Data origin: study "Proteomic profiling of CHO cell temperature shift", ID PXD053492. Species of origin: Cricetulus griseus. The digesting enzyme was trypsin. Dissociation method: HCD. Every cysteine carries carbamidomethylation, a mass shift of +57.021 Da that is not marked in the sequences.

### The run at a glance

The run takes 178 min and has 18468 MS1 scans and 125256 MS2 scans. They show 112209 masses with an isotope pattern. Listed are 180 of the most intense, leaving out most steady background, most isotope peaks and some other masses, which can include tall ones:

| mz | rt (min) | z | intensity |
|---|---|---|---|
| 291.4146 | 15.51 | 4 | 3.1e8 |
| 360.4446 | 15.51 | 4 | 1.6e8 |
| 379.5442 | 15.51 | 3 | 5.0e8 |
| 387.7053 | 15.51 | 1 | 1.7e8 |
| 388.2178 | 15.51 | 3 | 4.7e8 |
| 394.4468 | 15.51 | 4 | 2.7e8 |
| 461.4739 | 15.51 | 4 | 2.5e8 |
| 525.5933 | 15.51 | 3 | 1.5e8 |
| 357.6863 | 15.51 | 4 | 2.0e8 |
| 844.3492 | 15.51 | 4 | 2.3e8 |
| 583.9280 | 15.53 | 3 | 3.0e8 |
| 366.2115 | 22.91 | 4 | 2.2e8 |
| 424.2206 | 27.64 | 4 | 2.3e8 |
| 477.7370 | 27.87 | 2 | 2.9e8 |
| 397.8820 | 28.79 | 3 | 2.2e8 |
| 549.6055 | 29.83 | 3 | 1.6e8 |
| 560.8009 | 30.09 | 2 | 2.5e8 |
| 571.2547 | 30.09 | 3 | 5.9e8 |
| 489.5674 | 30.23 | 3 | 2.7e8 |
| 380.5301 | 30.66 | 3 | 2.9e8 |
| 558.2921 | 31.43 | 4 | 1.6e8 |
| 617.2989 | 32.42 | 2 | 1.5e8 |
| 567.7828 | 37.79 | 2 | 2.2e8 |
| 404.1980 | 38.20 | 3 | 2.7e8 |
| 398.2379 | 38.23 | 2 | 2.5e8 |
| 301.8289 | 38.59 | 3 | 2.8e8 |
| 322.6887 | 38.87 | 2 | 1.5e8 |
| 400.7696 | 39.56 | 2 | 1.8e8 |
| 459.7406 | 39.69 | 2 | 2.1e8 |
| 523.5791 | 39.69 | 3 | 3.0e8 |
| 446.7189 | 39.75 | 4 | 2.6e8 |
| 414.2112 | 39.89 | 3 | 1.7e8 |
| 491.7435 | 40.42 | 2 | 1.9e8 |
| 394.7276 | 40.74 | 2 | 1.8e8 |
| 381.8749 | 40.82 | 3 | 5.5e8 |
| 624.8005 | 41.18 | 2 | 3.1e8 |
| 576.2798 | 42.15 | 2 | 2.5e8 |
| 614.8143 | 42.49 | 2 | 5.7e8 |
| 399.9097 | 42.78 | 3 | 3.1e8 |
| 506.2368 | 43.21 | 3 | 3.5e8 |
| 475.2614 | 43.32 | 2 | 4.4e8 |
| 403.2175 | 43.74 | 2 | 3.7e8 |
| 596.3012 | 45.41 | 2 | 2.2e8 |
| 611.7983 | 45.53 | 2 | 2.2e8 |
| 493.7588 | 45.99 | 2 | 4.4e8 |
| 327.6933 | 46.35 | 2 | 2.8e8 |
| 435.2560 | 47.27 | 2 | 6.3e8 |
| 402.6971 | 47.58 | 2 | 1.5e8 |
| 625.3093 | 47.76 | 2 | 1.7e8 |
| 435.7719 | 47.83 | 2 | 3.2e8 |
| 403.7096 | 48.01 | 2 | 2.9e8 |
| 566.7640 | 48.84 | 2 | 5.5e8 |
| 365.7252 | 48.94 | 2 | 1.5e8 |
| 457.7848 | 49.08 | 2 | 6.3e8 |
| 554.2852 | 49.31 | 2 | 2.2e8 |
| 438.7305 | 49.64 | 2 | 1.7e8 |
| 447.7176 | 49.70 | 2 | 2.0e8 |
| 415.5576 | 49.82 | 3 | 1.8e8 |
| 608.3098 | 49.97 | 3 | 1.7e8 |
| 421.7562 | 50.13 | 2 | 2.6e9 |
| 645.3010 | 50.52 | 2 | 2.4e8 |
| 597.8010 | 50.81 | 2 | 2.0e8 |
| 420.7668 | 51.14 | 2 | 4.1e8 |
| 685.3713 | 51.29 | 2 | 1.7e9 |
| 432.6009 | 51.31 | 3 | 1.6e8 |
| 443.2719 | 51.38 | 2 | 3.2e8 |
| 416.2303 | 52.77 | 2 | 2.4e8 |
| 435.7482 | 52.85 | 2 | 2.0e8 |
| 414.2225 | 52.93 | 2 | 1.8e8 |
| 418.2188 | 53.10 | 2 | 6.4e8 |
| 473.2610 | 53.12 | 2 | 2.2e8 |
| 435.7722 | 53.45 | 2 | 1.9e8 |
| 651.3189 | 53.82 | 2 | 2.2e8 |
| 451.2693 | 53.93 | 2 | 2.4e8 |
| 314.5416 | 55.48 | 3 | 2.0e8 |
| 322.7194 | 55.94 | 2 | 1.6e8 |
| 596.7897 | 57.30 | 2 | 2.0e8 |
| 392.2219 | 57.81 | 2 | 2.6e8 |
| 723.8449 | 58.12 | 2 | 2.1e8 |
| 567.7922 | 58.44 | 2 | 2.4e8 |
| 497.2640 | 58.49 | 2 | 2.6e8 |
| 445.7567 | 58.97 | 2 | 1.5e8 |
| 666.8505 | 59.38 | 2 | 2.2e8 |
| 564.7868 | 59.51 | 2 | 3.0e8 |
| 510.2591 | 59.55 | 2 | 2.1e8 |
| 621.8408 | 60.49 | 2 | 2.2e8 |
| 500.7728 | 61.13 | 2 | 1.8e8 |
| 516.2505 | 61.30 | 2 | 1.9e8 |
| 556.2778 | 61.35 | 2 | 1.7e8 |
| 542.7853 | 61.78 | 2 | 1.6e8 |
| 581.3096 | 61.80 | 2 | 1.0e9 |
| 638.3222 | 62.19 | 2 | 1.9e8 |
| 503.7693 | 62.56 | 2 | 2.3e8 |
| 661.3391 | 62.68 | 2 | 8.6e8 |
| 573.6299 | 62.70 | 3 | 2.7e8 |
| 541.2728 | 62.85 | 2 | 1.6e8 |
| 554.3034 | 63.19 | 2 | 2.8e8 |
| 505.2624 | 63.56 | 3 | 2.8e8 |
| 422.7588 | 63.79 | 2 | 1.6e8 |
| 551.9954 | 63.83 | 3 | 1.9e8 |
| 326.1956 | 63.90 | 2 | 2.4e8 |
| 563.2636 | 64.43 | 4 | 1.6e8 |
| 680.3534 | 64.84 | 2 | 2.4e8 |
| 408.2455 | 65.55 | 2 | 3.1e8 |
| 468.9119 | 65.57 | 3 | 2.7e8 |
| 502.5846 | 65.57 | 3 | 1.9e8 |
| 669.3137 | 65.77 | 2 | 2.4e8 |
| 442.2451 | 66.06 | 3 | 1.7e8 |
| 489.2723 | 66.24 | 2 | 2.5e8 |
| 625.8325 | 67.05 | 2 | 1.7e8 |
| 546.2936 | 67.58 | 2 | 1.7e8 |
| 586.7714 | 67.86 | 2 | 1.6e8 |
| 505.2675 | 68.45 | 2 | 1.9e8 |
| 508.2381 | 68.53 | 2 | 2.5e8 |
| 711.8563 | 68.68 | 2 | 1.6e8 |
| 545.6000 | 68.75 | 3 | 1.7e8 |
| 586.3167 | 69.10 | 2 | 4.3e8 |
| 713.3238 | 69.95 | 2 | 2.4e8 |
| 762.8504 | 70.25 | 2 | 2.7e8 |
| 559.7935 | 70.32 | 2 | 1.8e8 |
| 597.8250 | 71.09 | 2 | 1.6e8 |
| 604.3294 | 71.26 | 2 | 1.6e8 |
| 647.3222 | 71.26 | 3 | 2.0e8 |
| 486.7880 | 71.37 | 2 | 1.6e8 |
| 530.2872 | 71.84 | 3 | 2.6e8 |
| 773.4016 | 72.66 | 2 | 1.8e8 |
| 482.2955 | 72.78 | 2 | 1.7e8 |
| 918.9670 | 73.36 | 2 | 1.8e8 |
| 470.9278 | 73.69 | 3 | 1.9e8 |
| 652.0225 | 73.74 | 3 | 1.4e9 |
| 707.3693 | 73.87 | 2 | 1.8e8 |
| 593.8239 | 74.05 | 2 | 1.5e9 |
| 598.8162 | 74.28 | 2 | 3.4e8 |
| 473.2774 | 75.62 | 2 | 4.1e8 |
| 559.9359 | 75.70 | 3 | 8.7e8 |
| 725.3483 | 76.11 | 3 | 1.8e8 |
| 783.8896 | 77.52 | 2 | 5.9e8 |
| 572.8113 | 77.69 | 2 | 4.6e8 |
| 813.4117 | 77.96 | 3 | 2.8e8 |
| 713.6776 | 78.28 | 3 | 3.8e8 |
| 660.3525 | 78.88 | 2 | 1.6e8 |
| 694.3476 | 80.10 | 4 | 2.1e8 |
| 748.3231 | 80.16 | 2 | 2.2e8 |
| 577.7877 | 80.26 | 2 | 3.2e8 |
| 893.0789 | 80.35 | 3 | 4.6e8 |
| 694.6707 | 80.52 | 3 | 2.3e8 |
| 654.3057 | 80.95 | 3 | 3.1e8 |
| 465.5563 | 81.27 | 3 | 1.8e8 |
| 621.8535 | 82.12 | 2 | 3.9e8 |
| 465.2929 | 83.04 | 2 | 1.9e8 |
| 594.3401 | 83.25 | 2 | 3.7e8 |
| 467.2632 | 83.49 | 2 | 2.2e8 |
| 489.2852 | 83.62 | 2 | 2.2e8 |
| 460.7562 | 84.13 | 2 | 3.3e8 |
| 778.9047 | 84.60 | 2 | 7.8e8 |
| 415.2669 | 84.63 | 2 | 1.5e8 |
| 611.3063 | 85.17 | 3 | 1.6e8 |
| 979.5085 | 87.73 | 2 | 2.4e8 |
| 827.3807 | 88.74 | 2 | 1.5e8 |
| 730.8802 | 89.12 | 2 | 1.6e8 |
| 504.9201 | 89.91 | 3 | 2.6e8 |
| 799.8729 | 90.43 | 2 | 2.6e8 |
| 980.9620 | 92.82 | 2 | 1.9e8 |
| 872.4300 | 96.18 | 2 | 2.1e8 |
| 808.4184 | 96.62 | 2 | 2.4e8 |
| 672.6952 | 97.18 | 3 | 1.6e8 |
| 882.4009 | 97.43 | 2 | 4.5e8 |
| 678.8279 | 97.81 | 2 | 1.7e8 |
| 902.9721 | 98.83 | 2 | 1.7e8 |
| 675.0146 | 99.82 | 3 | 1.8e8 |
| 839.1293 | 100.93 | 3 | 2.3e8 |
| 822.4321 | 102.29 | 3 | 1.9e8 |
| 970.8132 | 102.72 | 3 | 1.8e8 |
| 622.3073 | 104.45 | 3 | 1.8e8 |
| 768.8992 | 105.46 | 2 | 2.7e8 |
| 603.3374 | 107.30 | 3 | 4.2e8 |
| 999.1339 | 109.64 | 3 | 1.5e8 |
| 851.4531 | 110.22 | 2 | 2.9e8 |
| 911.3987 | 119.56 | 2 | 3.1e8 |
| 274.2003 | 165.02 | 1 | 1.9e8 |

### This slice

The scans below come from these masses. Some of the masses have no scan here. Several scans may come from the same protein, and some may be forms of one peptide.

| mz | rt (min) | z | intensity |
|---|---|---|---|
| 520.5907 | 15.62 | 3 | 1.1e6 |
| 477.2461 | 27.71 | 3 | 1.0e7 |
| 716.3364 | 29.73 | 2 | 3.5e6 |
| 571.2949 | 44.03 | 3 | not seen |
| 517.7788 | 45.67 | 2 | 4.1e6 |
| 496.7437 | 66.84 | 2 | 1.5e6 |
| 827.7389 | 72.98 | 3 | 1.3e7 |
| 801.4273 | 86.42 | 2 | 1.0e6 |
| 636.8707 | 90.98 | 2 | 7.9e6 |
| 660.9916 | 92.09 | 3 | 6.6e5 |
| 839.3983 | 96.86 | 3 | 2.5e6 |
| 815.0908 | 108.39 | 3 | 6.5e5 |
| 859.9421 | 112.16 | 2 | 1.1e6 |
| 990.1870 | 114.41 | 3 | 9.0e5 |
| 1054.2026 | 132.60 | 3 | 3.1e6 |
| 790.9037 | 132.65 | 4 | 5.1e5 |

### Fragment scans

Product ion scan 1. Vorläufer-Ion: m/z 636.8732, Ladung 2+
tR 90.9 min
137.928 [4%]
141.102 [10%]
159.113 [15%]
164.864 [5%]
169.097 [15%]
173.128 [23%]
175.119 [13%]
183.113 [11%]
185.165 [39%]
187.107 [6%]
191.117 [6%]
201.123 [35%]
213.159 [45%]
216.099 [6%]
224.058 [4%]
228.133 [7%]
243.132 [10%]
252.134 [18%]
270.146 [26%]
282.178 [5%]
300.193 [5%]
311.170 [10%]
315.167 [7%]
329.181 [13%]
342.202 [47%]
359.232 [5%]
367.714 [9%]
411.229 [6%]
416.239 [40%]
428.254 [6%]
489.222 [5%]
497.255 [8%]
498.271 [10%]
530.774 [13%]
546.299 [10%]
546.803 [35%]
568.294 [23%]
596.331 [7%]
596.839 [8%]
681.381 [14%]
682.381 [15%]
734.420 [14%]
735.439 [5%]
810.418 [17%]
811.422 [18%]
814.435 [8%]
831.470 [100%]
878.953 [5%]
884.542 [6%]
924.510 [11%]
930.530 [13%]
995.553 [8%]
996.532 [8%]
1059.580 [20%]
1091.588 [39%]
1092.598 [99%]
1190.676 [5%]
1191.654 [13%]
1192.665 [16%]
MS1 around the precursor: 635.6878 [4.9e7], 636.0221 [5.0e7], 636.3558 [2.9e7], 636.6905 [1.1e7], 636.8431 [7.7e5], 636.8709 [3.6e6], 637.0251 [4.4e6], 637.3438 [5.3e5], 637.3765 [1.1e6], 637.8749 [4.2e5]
Putative peptide: unknown
Seems to contain ions of: ISSVQSIVPALEIANAHR (3+), giving y1 175.12 | b2 201.12 | y4 497.26 | y5 568.29 | y6 681.38 | y7 810.42 | y10 1091.59

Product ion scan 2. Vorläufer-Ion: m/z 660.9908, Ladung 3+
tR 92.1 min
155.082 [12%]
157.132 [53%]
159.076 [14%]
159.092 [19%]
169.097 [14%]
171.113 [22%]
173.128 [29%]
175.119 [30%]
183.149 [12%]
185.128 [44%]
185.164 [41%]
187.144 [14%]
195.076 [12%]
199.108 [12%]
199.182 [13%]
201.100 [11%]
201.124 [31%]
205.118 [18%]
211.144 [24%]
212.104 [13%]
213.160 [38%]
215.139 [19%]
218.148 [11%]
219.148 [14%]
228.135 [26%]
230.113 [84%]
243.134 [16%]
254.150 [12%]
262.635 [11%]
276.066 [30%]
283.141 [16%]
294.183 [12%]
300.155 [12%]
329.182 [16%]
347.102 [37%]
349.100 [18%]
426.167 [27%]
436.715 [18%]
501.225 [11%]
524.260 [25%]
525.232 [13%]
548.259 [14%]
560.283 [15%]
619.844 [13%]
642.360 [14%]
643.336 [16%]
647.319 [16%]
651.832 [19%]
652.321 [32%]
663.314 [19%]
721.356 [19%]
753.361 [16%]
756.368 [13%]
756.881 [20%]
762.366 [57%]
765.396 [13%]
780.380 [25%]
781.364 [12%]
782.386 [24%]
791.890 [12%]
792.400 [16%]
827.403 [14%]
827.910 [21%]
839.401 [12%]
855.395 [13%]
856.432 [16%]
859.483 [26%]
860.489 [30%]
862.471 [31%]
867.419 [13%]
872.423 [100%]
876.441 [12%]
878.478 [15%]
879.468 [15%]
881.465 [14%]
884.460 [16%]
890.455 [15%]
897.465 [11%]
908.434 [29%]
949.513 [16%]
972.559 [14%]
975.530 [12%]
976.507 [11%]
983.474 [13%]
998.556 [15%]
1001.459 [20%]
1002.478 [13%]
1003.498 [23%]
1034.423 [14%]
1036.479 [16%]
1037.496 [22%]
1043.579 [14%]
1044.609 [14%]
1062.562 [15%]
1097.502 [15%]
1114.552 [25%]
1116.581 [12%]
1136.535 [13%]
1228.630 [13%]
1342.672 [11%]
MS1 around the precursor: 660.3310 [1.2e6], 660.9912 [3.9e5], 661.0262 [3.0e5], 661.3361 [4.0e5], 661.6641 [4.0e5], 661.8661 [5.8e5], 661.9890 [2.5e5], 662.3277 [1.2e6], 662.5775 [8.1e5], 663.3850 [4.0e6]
Putative peptide: TQVFYDILEPQSHEFK - 0.99
From: Family with sequence similarity 151, member B (Fam151b, G3HXB0)
Interpreted peaks: b2-H2O 212.10 | b2 230.11 | y2 294.18 | b3 329.18 | internal FYD 426.17 | y7 2+ 436.72 | internal VFYD 525.23 | y4 560.28 | y5 647.32 | y11-NH3 2+ 663.31 | y12 2+ 753.36 | y7-NH3 855.40 | b7 867.42 | y7 872.42 | y14 2+ 876.44 | y8-H2O 983.47 | y8 1001.46 | y9 1114.55 | y11 1342.67

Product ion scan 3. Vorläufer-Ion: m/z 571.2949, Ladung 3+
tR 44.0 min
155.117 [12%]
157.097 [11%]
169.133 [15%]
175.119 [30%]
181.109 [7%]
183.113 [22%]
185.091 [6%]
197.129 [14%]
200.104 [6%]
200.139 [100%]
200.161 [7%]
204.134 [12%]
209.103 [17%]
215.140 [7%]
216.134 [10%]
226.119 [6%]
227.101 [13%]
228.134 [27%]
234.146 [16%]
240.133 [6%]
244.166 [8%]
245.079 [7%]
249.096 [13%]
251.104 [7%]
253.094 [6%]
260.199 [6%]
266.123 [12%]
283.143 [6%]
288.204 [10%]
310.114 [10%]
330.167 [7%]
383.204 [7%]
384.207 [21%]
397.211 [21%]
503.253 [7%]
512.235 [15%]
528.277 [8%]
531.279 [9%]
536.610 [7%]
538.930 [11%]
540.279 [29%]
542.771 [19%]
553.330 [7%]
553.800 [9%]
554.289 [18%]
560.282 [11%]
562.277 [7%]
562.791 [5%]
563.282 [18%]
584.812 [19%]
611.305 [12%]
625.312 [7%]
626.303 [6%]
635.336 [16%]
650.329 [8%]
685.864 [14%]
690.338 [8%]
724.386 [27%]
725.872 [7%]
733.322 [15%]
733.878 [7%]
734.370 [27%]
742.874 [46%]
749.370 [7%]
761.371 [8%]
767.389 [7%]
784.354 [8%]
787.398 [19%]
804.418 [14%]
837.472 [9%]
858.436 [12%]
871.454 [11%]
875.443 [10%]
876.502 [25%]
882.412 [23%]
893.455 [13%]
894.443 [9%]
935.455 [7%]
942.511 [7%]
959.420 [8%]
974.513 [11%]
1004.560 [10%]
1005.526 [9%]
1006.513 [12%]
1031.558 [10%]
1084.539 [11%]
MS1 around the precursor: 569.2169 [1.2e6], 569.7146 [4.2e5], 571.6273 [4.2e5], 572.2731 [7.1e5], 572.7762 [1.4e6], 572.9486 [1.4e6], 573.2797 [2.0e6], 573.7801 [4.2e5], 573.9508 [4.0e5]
Putative peptide: NLNTTHGHILVDYSK - 0.99
From: Glucose-6-phosphate isomerase (GPI, P50309)
Interpreted peaks: a2 200.14 | y2-H2O 216.13 | b2 228.13 | y2 234.15 | y3 397.21 | y4 512.24 | b10-NH3 2+ 542.77 | y10 2+ 584.81 | y5 611.31 | y11 2+ 635.34 | y12 2+ 685.86 | y6 724.39 | y13-H2O 2+ 733.88 | y13-NH3 2+ 734.37 | y13 2+ 742.87 | y7 837.47 | y9 1031.56 | b10-NH3 1084.54

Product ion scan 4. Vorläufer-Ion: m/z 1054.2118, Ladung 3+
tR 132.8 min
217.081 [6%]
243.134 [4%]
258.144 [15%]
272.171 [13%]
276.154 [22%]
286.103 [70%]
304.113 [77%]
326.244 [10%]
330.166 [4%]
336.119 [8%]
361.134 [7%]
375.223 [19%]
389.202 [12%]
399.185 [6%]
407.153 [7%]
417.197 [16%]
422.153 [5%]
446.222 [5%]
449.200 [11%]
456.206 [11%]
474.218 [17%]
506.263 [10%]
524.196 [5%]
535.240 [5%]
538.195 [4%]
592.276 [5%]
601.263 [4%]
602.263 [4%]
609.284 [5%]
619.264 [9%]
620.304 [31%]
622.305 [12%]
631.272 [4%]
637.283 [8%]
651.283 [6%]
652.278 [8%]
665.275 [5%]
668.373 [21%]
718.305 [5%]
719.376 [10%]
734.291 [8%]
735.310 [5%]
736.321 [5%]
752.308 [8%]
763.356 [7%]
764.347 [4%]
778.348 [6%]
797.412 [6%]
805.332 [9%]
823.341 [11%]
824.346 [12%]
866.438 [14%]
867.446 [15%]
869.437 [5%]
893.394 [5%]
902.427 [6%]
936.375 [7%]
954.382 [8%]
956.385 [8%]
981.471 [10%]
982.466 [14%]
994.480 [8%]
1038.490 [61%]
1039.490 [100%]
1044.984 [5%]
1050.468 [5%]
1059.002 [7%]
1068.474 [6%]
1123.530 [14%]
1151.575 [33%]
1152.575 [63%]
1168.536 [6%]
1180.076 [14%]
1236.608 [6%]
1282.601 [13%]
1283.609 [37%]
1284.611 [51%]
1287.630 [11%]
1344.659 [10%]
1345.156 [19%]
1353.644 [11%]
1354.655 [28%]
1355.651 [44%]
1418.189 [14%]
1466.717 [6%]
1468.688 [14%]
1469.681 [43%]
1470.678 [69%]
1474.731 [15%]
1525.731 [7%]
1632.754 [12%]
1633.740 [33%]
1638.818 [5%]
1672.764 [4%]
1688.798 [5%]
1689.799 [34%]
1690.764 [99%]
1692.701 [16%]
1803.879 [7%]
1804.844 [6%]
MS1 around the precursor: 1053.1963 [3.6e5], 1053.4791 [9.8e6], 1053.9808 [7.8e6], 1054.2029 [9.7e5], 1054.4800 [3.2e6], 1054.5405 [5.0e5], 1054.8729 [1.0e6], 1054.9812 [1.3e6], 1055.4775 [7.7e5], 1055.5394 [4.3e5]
Putative peptide: IVLFDTLLEEYSVLNKDNQEEPGLEPR - 0.90
From: CAAX prenyl protease (Zmpste24, G3HCM4)
Interpreted peaks: y2 272.17 | b3 326.24 | y6 668.37 | y13 2+ 763.36 | y7 797.41 | y15 2+ 869.44 | y17 2+ 994.48 | y18 2+ 1059.00 | y19 2+ 1123.53 | y10 1168.54 | y20 2+ 1180.08 | y21 2+ 1236.61 | y11 1283.61 | y11 13C 1284.61 | y23 2+ 1344.66 | y23 2+ 13C 1345.16 | y24 2+ 1418.19 | y25 2+ 1474.73 | y13 1525.73 | y14 1638.82

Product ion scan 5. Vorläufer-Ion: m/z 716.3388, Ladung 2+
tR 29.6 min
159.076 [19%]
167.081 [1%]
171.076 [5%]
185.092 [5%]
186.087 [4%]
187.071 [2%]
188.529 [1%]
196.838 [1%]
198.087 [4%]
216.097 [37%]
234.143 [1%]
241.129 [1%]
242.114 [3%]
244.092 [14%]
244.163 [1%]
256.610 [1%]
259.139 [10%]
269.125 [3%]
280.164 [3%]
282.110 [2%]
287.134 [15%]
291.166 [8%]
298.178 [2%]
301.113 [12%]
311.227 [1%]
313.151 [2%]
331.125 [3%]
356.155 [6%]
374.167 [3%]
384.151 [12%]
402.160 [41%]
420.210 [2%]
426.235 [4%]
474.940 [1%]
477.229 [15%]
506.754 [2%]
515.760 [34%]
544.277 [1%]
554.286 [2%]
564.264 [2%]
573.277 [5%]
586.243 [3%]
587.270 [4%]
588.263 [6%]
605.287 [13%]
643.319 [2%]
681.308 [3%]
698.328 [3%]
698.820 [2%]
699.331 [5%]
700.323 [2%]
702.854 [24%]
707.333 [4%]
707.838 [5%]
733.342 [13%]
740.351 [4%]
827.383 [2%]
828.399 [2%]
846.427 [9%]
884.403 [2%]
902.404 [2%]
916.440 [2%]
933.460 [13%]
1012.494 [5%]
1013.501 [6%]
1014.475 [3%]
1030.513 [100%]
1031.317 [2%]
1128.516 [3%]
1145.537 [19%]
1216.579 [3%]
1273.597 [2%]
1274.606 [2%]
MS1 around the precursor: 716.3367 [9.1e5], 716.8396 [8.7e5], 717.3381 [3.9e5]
Putative peptide: TGGADPSLQQGEGSK - 0.99
From: Signal recognition particle 19 kDa protein (Srp19, A0A3L7I977)
Interpreted peaks: b2 159.08 | internal PS-H2O 167.08 | internal PS 185.09 | internal QG 186.09 | internal AD 187.07 | b3-H2O 198.09 | b3 216.10 | y2 234.14 | internal GAD 244.09 | a4 259.14 | b4-H2O 269.13 | b4 287.13 | y3 291.17 | internal GGAD 301.11 | internal GEGS 331.13 | a5 374.17 | b5-H2O 384.15 | b5 402.16 | y4 420.21 | internal PSLQ 426.24 | y5 477.23 | y10-H2O 2+ 506.75 | y10 2+ 515.76 | y11-H2O 2+ 564.26 | y11 2+ 573.28 | b7 586.24 | y6-NH3 588.26 | y6 605.29 | b8 699.33 | parent-H2O 2+ 707.33 | parent-H2O 2+ 13C 707.84 | y7 733.34 | b9 827.38 | y8 846.43 | y9-NH3 916.44 | y9 933.46 | y10-H2O 1012.49 | y10-H2O 13C 1013.50 | y10 1030.51 | y11-NH3 1128.52 | y11 1145.54 | y12 1216.58 | y13 1273.60 | y13 13C 1274.61

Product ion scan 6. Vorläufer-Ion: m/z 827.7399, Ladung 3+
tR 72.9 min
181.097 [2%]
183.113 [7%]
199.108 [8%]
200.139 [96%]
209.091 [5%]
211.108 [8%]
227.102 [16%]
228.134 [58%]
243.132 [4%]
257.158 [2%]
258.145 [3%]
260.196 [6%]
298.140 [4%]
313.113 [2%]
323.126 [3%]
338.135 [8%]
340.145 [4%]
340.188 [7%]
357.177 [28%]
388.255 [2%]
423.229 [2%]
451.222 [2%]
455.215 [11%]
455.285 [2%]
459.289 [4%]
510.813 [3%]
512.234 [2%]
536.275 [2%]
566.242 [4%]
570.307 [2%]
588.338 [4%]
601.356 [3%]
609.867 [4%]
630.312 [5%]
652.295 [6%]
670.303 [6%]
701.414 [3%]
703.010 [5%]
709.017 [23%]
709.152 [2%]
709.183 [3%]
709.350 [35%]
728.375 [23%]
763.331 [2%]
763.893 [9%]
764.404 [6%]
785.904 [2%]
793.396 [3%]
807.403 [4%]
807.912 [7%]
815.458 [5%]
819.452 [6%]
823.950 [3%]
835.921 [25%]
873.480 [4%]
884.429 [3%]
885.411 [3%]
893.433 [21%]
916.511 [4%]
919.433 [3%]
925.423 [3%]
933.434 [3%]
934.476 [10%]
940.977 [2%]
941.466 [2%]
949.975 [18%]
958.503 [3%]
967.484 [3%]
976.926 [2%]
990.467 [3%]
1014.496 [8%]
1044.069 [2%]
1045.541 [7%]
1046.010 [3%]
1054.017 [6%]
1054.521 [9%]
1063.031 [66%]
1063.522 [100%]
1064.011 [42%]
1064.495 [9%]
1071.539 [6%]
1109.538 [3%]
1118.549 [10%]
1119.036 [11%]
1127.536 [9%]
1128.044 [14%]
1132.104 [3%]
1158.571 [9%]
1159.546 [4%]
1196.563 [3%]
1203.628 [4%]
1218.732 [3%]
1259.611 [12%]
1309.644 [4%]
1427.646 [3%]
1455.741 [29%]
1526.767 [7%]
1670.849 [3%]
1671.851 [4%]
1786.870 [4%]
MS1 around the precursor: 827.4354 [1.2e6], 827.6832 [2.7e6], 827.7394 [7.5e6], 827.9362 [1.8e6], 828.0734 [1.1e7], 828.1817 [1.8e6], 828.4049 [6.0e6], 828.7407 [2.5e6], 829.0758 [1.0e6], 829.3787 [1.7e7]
Putative peptide: NIEPELDGSAPVTSHDSSTNGLIK - 0.99
From: Glucose-6-phosphate isomerase (GPI, P50309)
Interpreted peaks: internal EP-CO 199.11 | a2 200.14 | internal EP-H2O 209.09 | b2-NH3 211.11 | internal EP 227.10 | b2 228.13 | internal IE 243.13 | y2 260.20 | b3-NH3 340.15 | internal IEP 340.19 | b3 357.18 | internal PELD 455.22 | internal PELDG 512.23 | y10 2+ 536.28 | b5-NH3 566.24 | y12 2+ 630.31 | y21 3+ 709.02 | y21 3+ 13C 709.35 | y14 2+ 728.38 | y15 2+ 763.89 | y16 2+ 807.40 | y8 819.45 | y17 2+ 835.92 | y18-H2O 2+ 884.43 | y18 2+ 893.43 | y9 934.48 | y19-H2O 2+ 940.98 | y19-NH3 2+ 941.47 | y19 2+ 949.98 | y20 2+ 1014.50 | y21-H2O 2+ 1054.02 | y10-NH3 1054.52 | y21 2+ 1063.03 | y10 1071.54 | y22-H2O 2+ 1118.55 | y22-NH3 2+ 1119.04 | y22 2+ 1127.54 | y22 2+ 13C 1128.04 | y11 1158.57 | b23-NH3 2+ 1159.55 | y12 1259.61 | y14 1455.74 | y15 1526.77 | y17 1670.85 | y17 13C 1671.85

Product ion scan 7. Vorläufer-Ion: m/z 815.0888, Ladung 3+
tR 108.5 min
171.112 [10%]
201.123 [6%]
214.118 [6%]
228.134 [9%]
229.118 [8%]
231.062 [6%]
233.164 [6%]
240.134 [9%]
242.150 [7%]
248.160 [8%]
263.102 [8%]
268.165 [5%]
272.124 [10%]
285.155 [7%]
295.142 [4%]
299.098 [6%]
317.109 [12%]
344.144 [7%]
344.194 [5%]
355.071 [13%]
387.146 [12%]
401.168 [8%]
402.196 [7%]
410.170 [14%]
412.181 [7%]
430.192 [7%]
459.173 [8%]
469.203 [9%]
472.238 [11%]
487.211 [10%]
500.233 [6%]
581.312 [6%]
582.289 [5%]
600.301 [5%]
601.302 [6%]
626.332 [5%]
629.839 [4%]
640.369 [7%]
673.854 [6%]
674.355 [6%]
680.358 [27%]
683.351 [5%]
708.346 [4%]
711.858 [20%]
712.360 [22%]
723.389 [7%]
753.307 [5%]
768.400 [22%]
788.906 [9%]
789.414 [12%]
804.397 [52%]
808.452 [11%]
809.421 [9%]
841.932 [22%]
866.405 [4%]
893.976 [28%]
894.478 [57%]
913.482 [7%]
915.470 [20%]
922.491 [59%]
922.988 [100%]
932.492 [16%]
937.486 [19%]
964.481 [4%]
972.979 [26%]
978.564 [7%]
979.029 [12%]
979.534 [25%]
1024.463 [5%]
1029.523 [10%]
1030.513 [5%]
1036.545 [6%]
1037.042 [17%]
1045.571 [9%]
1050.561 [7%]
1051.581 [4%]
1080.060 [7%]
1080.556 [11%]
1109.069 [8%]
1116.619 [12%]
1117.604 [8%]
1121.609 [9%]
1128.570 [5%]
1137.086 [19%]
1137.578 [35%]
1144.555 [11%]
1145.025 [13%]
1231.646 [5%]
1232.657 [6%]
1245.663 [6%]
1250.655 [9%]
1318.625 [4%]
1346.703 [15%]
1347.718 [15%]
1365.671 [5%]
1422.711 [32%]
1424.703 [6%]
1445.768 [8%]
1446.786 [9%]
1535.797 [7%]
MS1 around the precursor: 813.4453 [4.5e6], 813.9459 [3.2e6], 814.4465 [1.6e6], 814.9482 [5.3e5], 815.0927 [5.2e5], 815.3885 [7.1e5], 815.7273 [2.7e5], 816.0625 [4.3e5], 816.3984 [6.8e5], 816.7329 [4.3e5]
Putative peptide: GIGGSDLGPLMVTEALKPYASGGPR - 0.99
From: Glucose-6-phosphate isomerase (GPI, P50309)
Interpreted peaks: b2 171.11 | b3 228.13 | internal LGP 268.17 | b4 285.16 | internal GGSD 317.11 | b6-H2O 469.20 | b6 487.21 | b7-H2O 582.29 | b7 600.30 | y13 2+ 673.85 | y13 2+ 13C 674.36 | y14 2+ 723.39 | y15 2+ 788.91 | y15 2+ 13C 789.41 | y8 804.40 | parent-NH3 3+ 809.42 | y17 2+ 893.98 | y17 2+ 13C 894.48 | y18-H2O 2+ 913.48 | y9-NH3 915.47 | y18 2+ 922.49 | y18 2+ 13C 922.99 | y9 932.49 | y19 2+ 979.03 | y19 2+ 13C 979.53 | b21 2+ 1029.52 | y20 2+ 1036.55 | y10 1045.57 | y21 2+ 1080.06 | y21 2+ 13C 1080.56 | y11 1116.62 | y23-NH3 2+ 1128.57 | y23 2+ 1137.09 | y12 1245.66 | y13 1346.70 | y13 13C 1347.72 | y14 1445.77

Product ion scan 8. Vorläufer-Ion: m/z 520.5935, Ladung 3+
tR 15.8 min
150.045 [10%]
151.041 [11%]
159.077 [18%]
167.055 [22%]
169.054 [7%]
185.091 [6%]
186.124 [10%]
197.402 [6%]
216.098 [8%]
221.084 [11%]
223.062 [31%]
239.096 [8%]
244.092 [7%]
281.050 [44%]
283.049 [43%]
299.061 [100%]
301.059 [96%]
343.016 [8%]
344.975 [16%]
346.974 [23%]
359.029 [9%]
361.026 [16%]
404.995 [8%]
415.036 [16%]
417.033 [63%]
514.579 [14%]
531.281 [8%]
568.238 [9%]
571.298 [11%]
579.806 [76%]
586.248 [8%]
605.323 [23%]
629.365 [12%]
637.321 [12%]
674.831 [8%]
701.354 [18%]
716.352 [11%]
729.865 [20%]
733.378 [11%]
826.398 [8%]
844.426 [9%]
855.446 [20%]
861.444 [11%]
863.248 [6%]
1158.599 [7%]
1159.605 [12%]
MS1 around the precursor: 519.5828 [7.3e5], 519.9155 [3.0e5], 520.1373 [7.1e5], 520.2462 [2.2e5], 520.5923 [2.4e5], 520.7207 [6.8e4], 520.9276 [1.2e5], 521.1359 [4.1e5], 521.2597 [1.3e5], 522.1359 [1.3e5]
Against scan 5, this peptide measures about 128.10 Da heavier. Recurring here: scan 5's b2, b3 and b7. Moved by the same mass, divided by the ion's charge: scan 5's y5 to 605.32 (y6 here), y6 to 733.38 (y7 here), y7 to 861.44 (y8 here), y10 to 1158.60 (y11 here), y10 2+ to 579.81 (y11 2+ here).
Putative peptide: TGGADPSLQQGEGSKK - 0.99
From: Signal recognition particle 19 kDa protein (Srp19, A0A3L7I977)
Interpreted peaks: b2 159.08 | b3 216.10 | internal GAD 244.09 | y10 2+ 531.28 | b7-H2O 568.24 | y11-NH3 2+ 571.30 | y11 2+ 579.81 | b7 586.25 | y6 605.32 | y12 2+ 637.32 | y14 2+ 701.35 | y7-NH3 716.35 | y15 2+ 729.87 | y7 733.38 | y8-NH3 844.43 | y8 861.44 | y11 1158.60

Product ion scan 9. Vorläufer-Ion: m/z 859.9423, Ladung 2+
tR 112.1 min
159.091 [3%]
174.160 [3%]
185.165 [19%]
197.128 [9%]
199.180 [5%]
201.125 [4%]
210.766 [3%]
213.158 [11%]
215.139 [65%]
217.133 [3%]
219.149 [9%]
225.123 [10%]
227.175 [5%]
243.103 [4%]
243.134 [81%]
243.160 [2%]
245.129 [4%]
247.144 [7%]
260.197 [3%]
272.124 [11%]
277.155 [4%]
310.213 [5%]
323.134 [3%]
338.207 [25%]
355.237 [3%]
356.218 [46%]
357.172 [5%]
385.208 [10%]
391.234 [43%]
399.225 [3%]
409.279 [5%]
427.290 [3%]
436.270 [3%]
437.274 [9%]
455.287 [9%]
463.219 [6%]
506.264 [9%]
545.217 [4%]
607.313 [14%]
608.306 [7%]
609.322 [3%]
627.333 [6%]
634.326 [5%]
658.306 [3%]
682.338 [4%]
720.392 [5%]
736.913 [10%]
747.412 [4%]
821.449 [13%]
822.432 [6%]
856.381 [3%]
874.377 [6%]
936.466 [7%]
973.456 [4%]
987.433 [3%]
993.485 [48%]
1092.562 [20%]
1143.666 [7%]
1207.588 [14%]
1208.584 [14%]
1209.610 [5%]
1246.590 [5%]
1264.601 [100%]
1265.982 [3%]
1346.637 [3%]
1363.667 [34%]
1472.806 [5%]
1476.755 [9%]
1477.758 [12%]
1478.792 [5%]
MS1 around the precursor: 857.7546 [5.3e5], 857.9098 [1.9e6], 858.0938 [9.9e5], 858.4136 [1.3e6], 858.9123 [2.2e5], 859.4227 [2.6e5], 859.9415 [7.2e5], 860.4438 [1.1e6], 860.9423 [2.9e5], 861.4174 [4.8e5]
Putative peptide: EILVGDVGDTITDPFK - 0.99
From: Destrin (Dstn, G3GVX2)
Interpreted peaks: internal LV-CO 185.17 | internal IL-CO 199.18 | internal LV 213.16 | a2 215.14 | internal PF-CO 217.13 | b2-H2O 225.12 | internal IL 227.18 | b2 243.13 | internal PF 245.13 | internal VGD 272.12 | y2-NH3 277.16 | b3-H2O 338.21 | b3 356.22 | internal LVGD 385.21 | y3 391.23 | a4 427.29 | b4-H2O 437.27 | b4 455.29 | y4 506.26 | y5 607.31 | b6-H2O 609.32 | b6 627.33 | y13 2+ 682.34 | y6 720.39 | y7 821.45 | y8 936.47 | y9 993.49 | y10 1092.56 | y11 1207.59 | y11 13C 1208.58 | y12-H2O 1246.59 | y12 1264.60 | y13-NH3 1346.64 | y13 1363.67 | y14 1476.76 | y14 13C 1477.76

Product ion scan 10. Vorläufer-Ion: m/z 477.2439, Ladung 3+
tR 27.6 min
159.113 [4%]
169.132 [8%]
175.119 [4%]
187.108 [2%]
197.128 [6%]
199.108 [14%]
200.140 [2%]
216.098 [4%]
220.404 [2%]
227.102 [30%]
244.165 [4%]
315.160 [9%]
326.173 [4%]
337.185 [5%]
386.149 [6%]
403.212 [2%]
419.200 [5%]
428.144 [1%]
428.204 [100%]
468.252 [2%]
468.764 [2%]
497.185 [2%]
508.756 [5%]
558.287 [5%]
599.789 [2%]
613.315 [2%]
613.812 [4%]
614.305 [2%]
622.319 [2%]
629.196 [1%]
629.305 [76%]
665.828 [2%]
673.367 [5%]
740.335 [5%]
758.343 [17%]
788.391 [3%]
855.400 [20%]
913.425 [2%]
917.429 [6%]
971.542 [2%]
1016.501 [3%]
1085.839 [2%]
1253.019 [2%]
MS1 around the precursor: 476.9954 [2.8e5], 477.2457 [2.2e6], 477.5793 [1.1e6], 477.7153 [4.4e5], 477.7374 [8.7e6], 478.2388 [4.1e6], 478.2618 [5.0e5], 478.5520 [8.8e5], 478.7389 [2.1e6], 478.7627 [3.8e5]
Putative peptide: VSQVVEDGPDTKR - 0.90
From: SUMO-activating enzyme subunit 1 (A0A8C2MAB7)
Interpreted peaks: a2 159.11 | y1 175.12 | b2 187.11 | y6 2+ 337.19 | y9 2+ 508.76 | y10 2+ 558.29 | y11-H2O 2+ 613.32 | y11-NH3 2+ 613.81 | y11 2+ 622.32 | y12 2+ 665.83 | y6 673.37 | b7-NH3 740.34 | y7 788.39 | y8 917.43 | y9 1016.50

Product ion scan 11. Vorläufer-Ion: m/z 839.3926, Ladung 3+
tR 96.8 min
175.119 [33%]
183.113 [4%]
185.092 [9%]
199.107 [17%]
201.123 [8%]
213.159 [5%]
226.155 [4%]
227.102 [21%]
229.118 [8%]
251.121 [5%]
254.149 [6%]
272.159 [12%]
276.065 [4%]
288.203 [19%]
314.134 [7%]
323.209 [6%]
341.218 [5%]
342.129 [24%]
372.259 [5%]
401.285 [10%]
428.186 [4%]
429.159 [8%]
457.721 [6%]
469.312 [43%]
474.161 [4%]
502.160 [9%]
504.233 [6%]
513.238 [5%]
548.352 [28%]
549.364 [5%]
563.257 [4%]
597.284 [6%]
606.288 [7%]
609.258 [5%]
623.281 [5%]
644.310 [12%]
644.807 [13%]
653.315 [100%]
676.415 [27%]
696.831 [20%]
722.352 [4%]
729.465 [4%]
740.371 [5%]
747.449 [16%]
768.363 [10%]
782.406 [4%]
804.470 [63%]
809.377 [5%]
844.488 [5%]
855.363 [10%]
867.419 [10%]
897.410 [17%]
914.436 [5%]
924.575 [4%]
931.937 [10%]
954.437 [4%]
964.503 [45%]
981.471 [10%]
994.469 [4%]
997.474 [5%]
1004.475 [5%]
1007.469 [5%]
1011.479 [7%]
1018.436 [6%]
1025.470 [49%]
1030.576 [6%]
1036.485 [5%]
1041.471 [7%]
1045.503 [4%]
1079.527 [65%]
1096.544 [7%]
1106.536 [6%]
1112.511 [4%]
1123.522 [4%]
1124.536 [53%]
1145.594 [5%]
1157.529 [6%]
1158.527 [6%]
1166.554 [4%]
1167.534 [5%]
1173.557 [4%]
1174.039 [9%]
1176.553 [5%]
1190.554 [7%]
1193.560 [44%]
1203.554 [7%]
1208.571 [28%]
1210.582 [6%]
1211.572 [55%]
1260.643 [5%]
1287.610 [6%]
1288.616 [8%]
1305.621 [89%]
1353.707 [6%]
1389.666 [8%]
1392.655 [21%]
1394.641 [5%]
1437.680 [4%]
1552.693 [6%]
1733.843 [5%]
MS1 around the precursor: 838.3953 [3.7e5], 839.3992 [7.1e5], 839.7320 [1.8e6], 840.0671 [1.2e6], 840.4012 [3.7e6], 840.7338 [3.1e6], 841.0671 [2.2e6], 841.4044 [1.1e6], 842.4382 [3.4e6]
Putative peptide: GLTMLDHEQVSPEDCGAQFLIR - 0.90
From: SUMO-activating enzyme subunit 1 (A0A8C2MAB7)
Interpreted peaks: y1 175.12 | internal SP 185.09 | internal PE-CO 199.11 | internal LD-CO 201.12 | internal PE 227.10 | internal LD 229.12 | b3-H2O 254.15 | b3 272.16 | internal DC 276.07 | y2 288.20 | internal SPE 314.13 | internal PED 342.13 | y3 401.29 | internal SPED 429.16 | internal PEDC 502.16 | b9-H2O 2+ 504.23 | b9 2+ 513.24 | y4 548.35 | b11-H2O 2+ 597.28 | b11 2+ 606.29 | y11-H2O 2+ 644.31 | y11-NH3 2+ 644.81 | y11 2+ 653.32 | y5 676.42 | y12 2+ 696.83 | a7 740.37 | y6 747.45 | b7 768.36 | y7 804.47 | b8 897.41 | y8 964.50 | a9 997.47 | b9 1025.47 | y9 1079.53 | a10 1096.54 | b10-H2O 1106.54 | b10 1124.54 | y10-H2O 1190.55 | b11-H2O 1193.56 | y10 1208.57 | b11 1211.57 | y11-H2O 1287.61 | y11-H2O 13C 1288.62 | y11 1305.62 | y12 1392.66 | b14 1552.69

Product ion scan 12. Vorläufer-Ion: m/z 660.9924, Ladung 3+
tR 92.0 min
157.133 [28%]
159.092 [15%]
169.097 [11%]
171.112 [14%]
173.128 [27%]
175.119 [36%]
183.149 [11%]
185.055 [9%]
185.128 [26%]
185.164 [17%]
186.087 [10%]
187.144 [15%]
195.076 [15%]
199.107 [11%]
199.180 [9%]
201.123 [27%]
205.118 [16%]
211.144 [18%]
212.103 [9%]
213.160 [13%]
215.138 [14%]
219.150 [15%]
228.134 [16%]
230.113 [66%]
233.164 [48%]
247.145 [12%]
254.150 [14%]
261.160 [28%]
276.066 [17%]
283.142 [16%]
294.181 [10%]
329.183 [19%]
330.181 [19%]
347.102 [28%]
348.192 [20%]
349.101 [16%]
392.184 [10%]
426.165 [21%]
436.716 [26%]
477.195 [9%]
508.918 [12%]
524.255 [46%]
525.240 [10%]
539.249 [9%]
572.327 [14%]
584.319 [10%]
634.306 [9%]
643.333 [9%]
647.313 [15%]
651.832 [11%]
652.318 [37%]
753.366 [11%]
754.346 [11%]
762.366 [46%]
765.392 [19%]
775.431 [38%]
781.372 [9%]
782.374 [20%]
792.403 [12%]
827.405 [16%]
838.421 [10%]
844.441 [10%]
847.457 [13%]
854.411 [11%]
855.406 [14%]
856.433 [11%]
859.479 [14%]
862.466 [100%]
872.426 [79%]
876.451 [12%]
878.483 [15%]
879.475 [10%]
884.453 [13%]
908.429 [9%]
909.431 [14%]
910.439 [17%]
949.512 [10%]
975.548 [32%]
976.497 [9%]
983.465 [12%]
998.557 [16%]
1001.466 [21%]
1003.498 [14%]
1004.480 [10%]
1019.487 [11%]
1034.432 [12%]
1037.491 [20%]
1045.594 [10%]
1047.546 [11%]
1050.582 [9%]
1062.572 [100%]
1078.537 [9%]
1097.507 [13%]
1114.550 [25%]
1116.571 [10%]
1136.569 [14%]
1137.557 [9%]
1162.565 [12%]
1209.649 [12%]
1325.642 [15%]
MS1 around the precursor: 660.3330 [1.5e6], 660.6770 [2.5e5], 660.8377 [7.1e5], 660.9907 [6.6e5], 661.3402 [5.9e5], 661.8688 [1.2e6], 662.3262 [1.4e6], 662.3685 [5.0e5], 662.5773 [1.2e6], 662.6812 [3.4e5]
The same precursor as scan 2 and at about the same time. The peaks in common include scan 2's b3, y2, y5, y7, y7 2+, y8, y9 and y12 2+.
Putative peptide: TQVFYDILEPQSHEFK - 0.99
From: Family with sequence similarity 151, member B (Fam151b, G3HXB0)
Interpreted peaks: b2-H2O 212.10 | b2 230.11 | y2 294.18 | b3 329.18 | internal YDI 392.18 | internal FYD 426.17 | y7 2+ 436.72 | internal FYDI 539.25 | y5 647.31 | y12 2+ 753.37 | b6 754.35 | y7-H2O 854.41 | y7-NH3 855.41 | y7 872.43 | y8-H2O 983.47 | y8 1001.47 | y9 1114.55 | y11-NH3 1325.64

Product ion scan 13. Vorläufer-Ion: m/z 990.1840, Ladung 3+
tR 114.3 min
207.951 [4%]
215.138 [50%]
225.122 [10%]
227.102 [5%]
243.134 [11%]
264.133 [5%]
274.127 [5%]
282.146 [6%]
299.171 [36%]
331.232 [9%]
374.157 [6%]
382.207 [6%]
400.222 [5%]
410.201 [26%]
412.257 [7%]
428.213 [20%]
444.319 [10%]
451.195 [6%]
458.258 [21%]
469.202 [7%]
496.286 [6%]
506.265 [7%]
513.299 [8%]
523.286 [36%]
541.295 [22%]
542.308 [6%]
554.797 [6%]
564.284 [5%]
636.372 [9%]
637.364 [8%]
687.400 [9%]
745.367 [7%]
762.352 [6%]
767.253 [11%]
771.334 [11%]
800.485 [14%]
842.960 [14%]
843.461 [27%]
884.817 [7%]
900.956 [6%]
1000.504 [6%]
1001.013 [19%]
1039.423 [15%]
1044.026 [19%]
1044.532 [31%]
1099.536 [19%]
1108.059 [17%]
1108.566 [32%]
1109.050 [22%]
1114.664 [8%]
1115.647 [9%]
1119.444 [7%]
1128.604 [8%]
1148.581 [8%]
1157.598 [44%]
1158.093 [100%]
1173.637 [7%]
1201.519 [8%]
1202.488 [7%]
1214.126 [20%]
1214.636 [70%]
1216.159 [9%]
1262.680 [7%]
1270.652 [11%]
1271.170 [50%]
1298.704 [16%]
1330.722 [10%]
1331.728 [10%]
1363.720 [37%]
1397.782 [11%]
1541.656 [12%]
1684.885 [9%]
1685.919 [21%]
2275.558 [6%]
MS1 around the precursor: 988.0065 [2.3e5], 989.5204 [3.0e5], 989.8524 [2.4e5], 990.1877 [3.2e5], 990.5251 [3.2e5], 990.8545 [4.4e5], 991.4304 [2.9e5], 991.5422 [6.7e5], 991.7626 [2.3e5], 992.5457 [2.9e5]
Putative peptide: EIGQLIVQSAEDPEKSESQ[Deamidated]VIQDIALK - 0.90
From: Protein FAM45A-like protein (H671_3g8956, A0A061IBF8)
Interpreted peaks: a2 215.14 | b2-H2O 225.12 | internal PE 227.10 | b2 243.13 | b3-H2O 282.15 | y3 331.23 | a4 400.22 | b4-H2O 410.20 | internal IGQL 412.26 | b4 428.21 | y4 444.32 | b5-H2O 523.29 | b5 541.30 | b6-H2O 636.37 | b6-NH3 637.36 | y6 687.40 | y7 800.49 | y15 2+ 843.46 | y16 2+ 900.96 | y18 2+ 1001.01 | y19 2+ 1044.53 | y20-H2O 2+ 1099.54 | y20 2+ 1108.57 | y10 1115.65 | y21 2+ 1158.09 | y22 2+ 1214.64 | y23-NH3 2+ 1262.68 | y23 2+ 1271.17 | y12 1331.73 | y25 2+ 1363.72 | y15 1685.92

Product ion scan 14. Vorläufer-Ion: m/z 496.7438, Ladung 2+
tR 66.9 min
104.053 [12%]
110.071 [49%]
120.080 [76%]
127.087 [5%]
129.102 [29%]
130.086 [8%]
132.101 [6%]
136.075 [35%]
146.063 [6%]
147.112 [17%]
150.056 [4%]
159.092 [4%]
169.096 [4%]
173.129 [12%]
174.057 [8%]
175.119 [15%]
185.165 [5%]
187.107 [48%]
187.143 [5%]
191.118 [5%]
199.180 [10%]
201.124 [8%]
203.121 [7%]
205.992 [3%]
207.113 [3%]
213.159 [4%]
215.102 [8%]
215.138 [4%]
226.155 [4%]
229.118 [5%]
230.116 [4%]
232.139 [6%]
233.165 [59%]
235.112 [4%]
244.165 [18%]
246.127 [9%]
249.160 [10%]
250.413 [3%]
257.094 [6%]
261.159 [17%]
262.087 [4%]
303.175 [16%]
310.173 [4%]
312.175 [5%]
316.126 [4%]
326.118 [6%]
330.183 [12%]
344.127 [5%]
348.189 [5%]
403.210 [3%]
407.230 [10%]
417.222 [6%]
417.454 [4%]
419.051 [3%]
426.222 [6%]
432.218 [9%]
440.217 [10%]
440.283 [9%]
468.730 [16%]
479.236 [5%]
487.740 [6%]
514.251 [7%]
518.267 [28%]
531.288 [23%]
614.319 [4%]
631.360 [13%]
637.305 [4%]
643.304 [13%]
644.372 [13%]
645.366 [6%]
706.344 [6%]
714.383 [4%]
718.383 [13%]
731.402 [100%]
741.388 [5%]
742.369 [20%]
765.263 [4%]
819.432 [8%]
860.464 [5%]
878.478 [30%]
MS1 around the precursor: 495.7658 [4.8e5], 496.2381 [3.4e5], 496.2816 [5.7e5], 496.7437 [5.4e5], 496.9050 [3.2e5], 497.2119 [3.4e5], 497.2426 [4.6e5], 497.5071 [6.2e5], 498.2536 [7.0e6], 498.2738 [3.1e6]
Putative peptide: [Acetyl]-MTSLTQNR - 0.90
From: Glucose-6-phosphate isomerase (GPI, P50309)
Interpreted peaks: imm. M 104.05 | a1 146.06 | b1 174.06 | y1 175.12 | b2-H2O 257.09 | b3-H2O 344.13 | y3 417.22 | parent-H2O 2+ 487.74 | y4 518.27 | y5-NH3 614.32 | y6 718.38 | y7 819.43
Further peaks fit a co-eluting peptide: IFSIVEQR (2+), giving b2 261.16 | y2 303.18 | b3 348.19 | y3 432.22 | y4 531.29 | y5 644.37 | y6 731.40 | y7 878.48

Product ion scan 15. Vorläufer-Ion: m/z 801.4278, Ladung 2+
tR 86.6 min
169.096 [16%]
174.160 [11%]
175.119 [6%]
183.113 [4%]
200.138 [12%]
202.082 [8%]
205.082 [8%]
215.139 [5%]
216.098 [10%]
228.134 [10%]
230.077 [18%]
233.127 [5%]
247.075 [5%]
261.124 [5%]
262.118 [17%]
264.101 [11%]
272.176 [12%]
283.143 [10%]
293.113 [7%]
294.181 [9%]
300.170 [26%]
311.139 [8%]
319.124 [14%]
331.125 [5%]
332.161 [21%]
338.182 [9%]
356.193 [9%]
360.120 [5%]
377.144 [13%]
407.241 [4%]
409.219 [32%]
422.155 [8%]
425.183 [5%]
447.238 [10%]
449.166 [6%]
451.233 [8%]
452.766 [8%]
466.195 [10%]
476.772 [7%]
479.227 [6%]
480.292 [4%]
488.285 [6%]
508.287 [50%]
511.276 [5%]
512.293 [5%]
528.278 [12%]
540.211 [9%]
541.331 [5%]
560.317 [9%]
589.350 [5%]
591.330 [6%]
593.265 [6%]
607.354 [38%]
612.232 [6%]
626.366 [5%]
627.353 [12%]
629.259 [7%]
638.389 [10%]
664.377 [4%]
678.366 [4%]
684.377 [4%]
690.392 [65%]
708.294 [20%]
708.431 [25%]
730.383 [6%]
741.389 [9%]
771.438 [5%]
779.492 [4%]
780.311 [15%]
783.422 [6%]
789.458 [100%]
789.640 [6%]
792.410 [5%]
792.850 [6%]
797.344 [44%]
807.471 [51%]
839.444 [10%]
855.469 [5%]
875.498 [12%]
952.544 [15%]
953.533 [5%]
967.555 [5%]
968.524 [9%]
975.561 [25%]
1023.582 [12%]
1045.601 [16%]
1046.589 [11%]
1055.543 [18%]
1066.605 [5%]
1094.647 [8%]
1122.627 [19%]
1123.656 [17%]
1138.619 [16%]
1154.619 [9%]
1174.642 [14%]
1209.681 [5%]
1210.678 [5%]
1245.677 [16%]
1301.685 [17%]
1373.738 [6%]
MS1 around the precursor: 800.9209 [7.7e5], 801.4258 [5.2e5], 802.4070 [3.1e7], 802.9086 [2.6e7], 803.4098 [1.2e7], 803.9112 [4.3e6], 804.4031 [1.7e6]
Putative peptide: IWFVSNIDGTHIAK with an M+1 precursor - 0.70
From: Glucose-6-phosphate isomerase (GPI, P50309), if the peptide is right
Interpreted peaks: y2-H2O 200.14 | a2 272.18 | b2 300.17 | b3 447.24 | y10 2+ 528.28 | y6 626.37 | y7 741.39 | parent-NH3 2+ 792.41 | y9 968.52 | y10 1055.54 | y11 1154.62 | y12 1301.69

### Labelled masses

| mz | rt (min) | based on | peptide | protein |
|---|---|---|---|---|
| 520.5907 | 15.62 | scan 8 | TGGADPSLQQGEGSKK | Srp19 |
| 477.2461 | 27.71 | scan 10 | VSQVVEDGPDTKR | SUMO-activating enzyme subunit 1 (A0A8C2MAB7) |
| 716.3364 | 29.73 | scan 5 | TGGADPSLQQGEGSK | Srp19 |
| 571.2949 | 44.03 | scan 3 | NLNTTHGHILVDYSK | GPI |
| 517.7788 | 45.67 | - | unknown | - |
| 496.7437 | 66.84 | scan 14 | [Acetyl]-MTSLTQNR | GPI |
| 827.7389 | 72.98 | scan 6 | NIEPELDGSAPVTSHDSSTNGLIK | GPI |
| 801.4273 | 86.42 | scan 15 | IWFVSNIDGTHIAK with an M+1 precursor (uncertain) | GPI, if the peptide is right |
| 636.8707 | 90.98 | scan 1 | unknown | - |
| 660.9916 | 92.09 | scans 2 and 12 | TQVFYDILEPQSHEFK | Fam151b |
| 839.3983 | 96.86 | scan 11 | GLTMLDHEQVSPEDCGAQFLIR | SUMO-activating enzyme subunit 1 (A0A8C2MAB7) |
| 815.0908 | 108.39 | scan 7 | GIGGSDLGPLMVTEALKPYASGGPR | GPI |
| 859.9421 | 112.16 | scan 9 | EILVGDVGDTITDPFK | Dstn |
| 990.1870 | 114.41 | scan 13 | EIGQLIVQSAEDPEKSESQ[Deamidated]VIQDIALK | Protein FAM45A-like protein (A0A061IBF8) |
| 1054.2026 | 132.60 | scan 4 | IVLFDTLLEEYSVLNKDNQEEPGLEPR | Zmpste24 |
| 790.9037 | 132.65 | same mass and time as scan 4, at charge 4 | IVLFDTLLEEYSVLNKDNQEEPGLEPR | Zmpste24 |

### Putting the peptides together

- Scans 3, 6, 7 and 14: 4 peptides of Glucose-6-phosphate isomerase (GPI, P50309). These scans cover residues 1-8, 43-57, 156-180 and 524-547 of its 558 residues. Scan 15 may belong here too.
- Scans 5 and 8: 2 peptides of Signal recognition particle 19 kDa protein (Srp19, A0A3L7I977). These scans cover residues 122-137 of its 144 residues.
- Scans 10 and 11: 2 peptides of SUMO-activating enzyme subunit 1 (A0A8C2MAB7). These scans cover residues 68-89 and 190-202 of its 352 residues.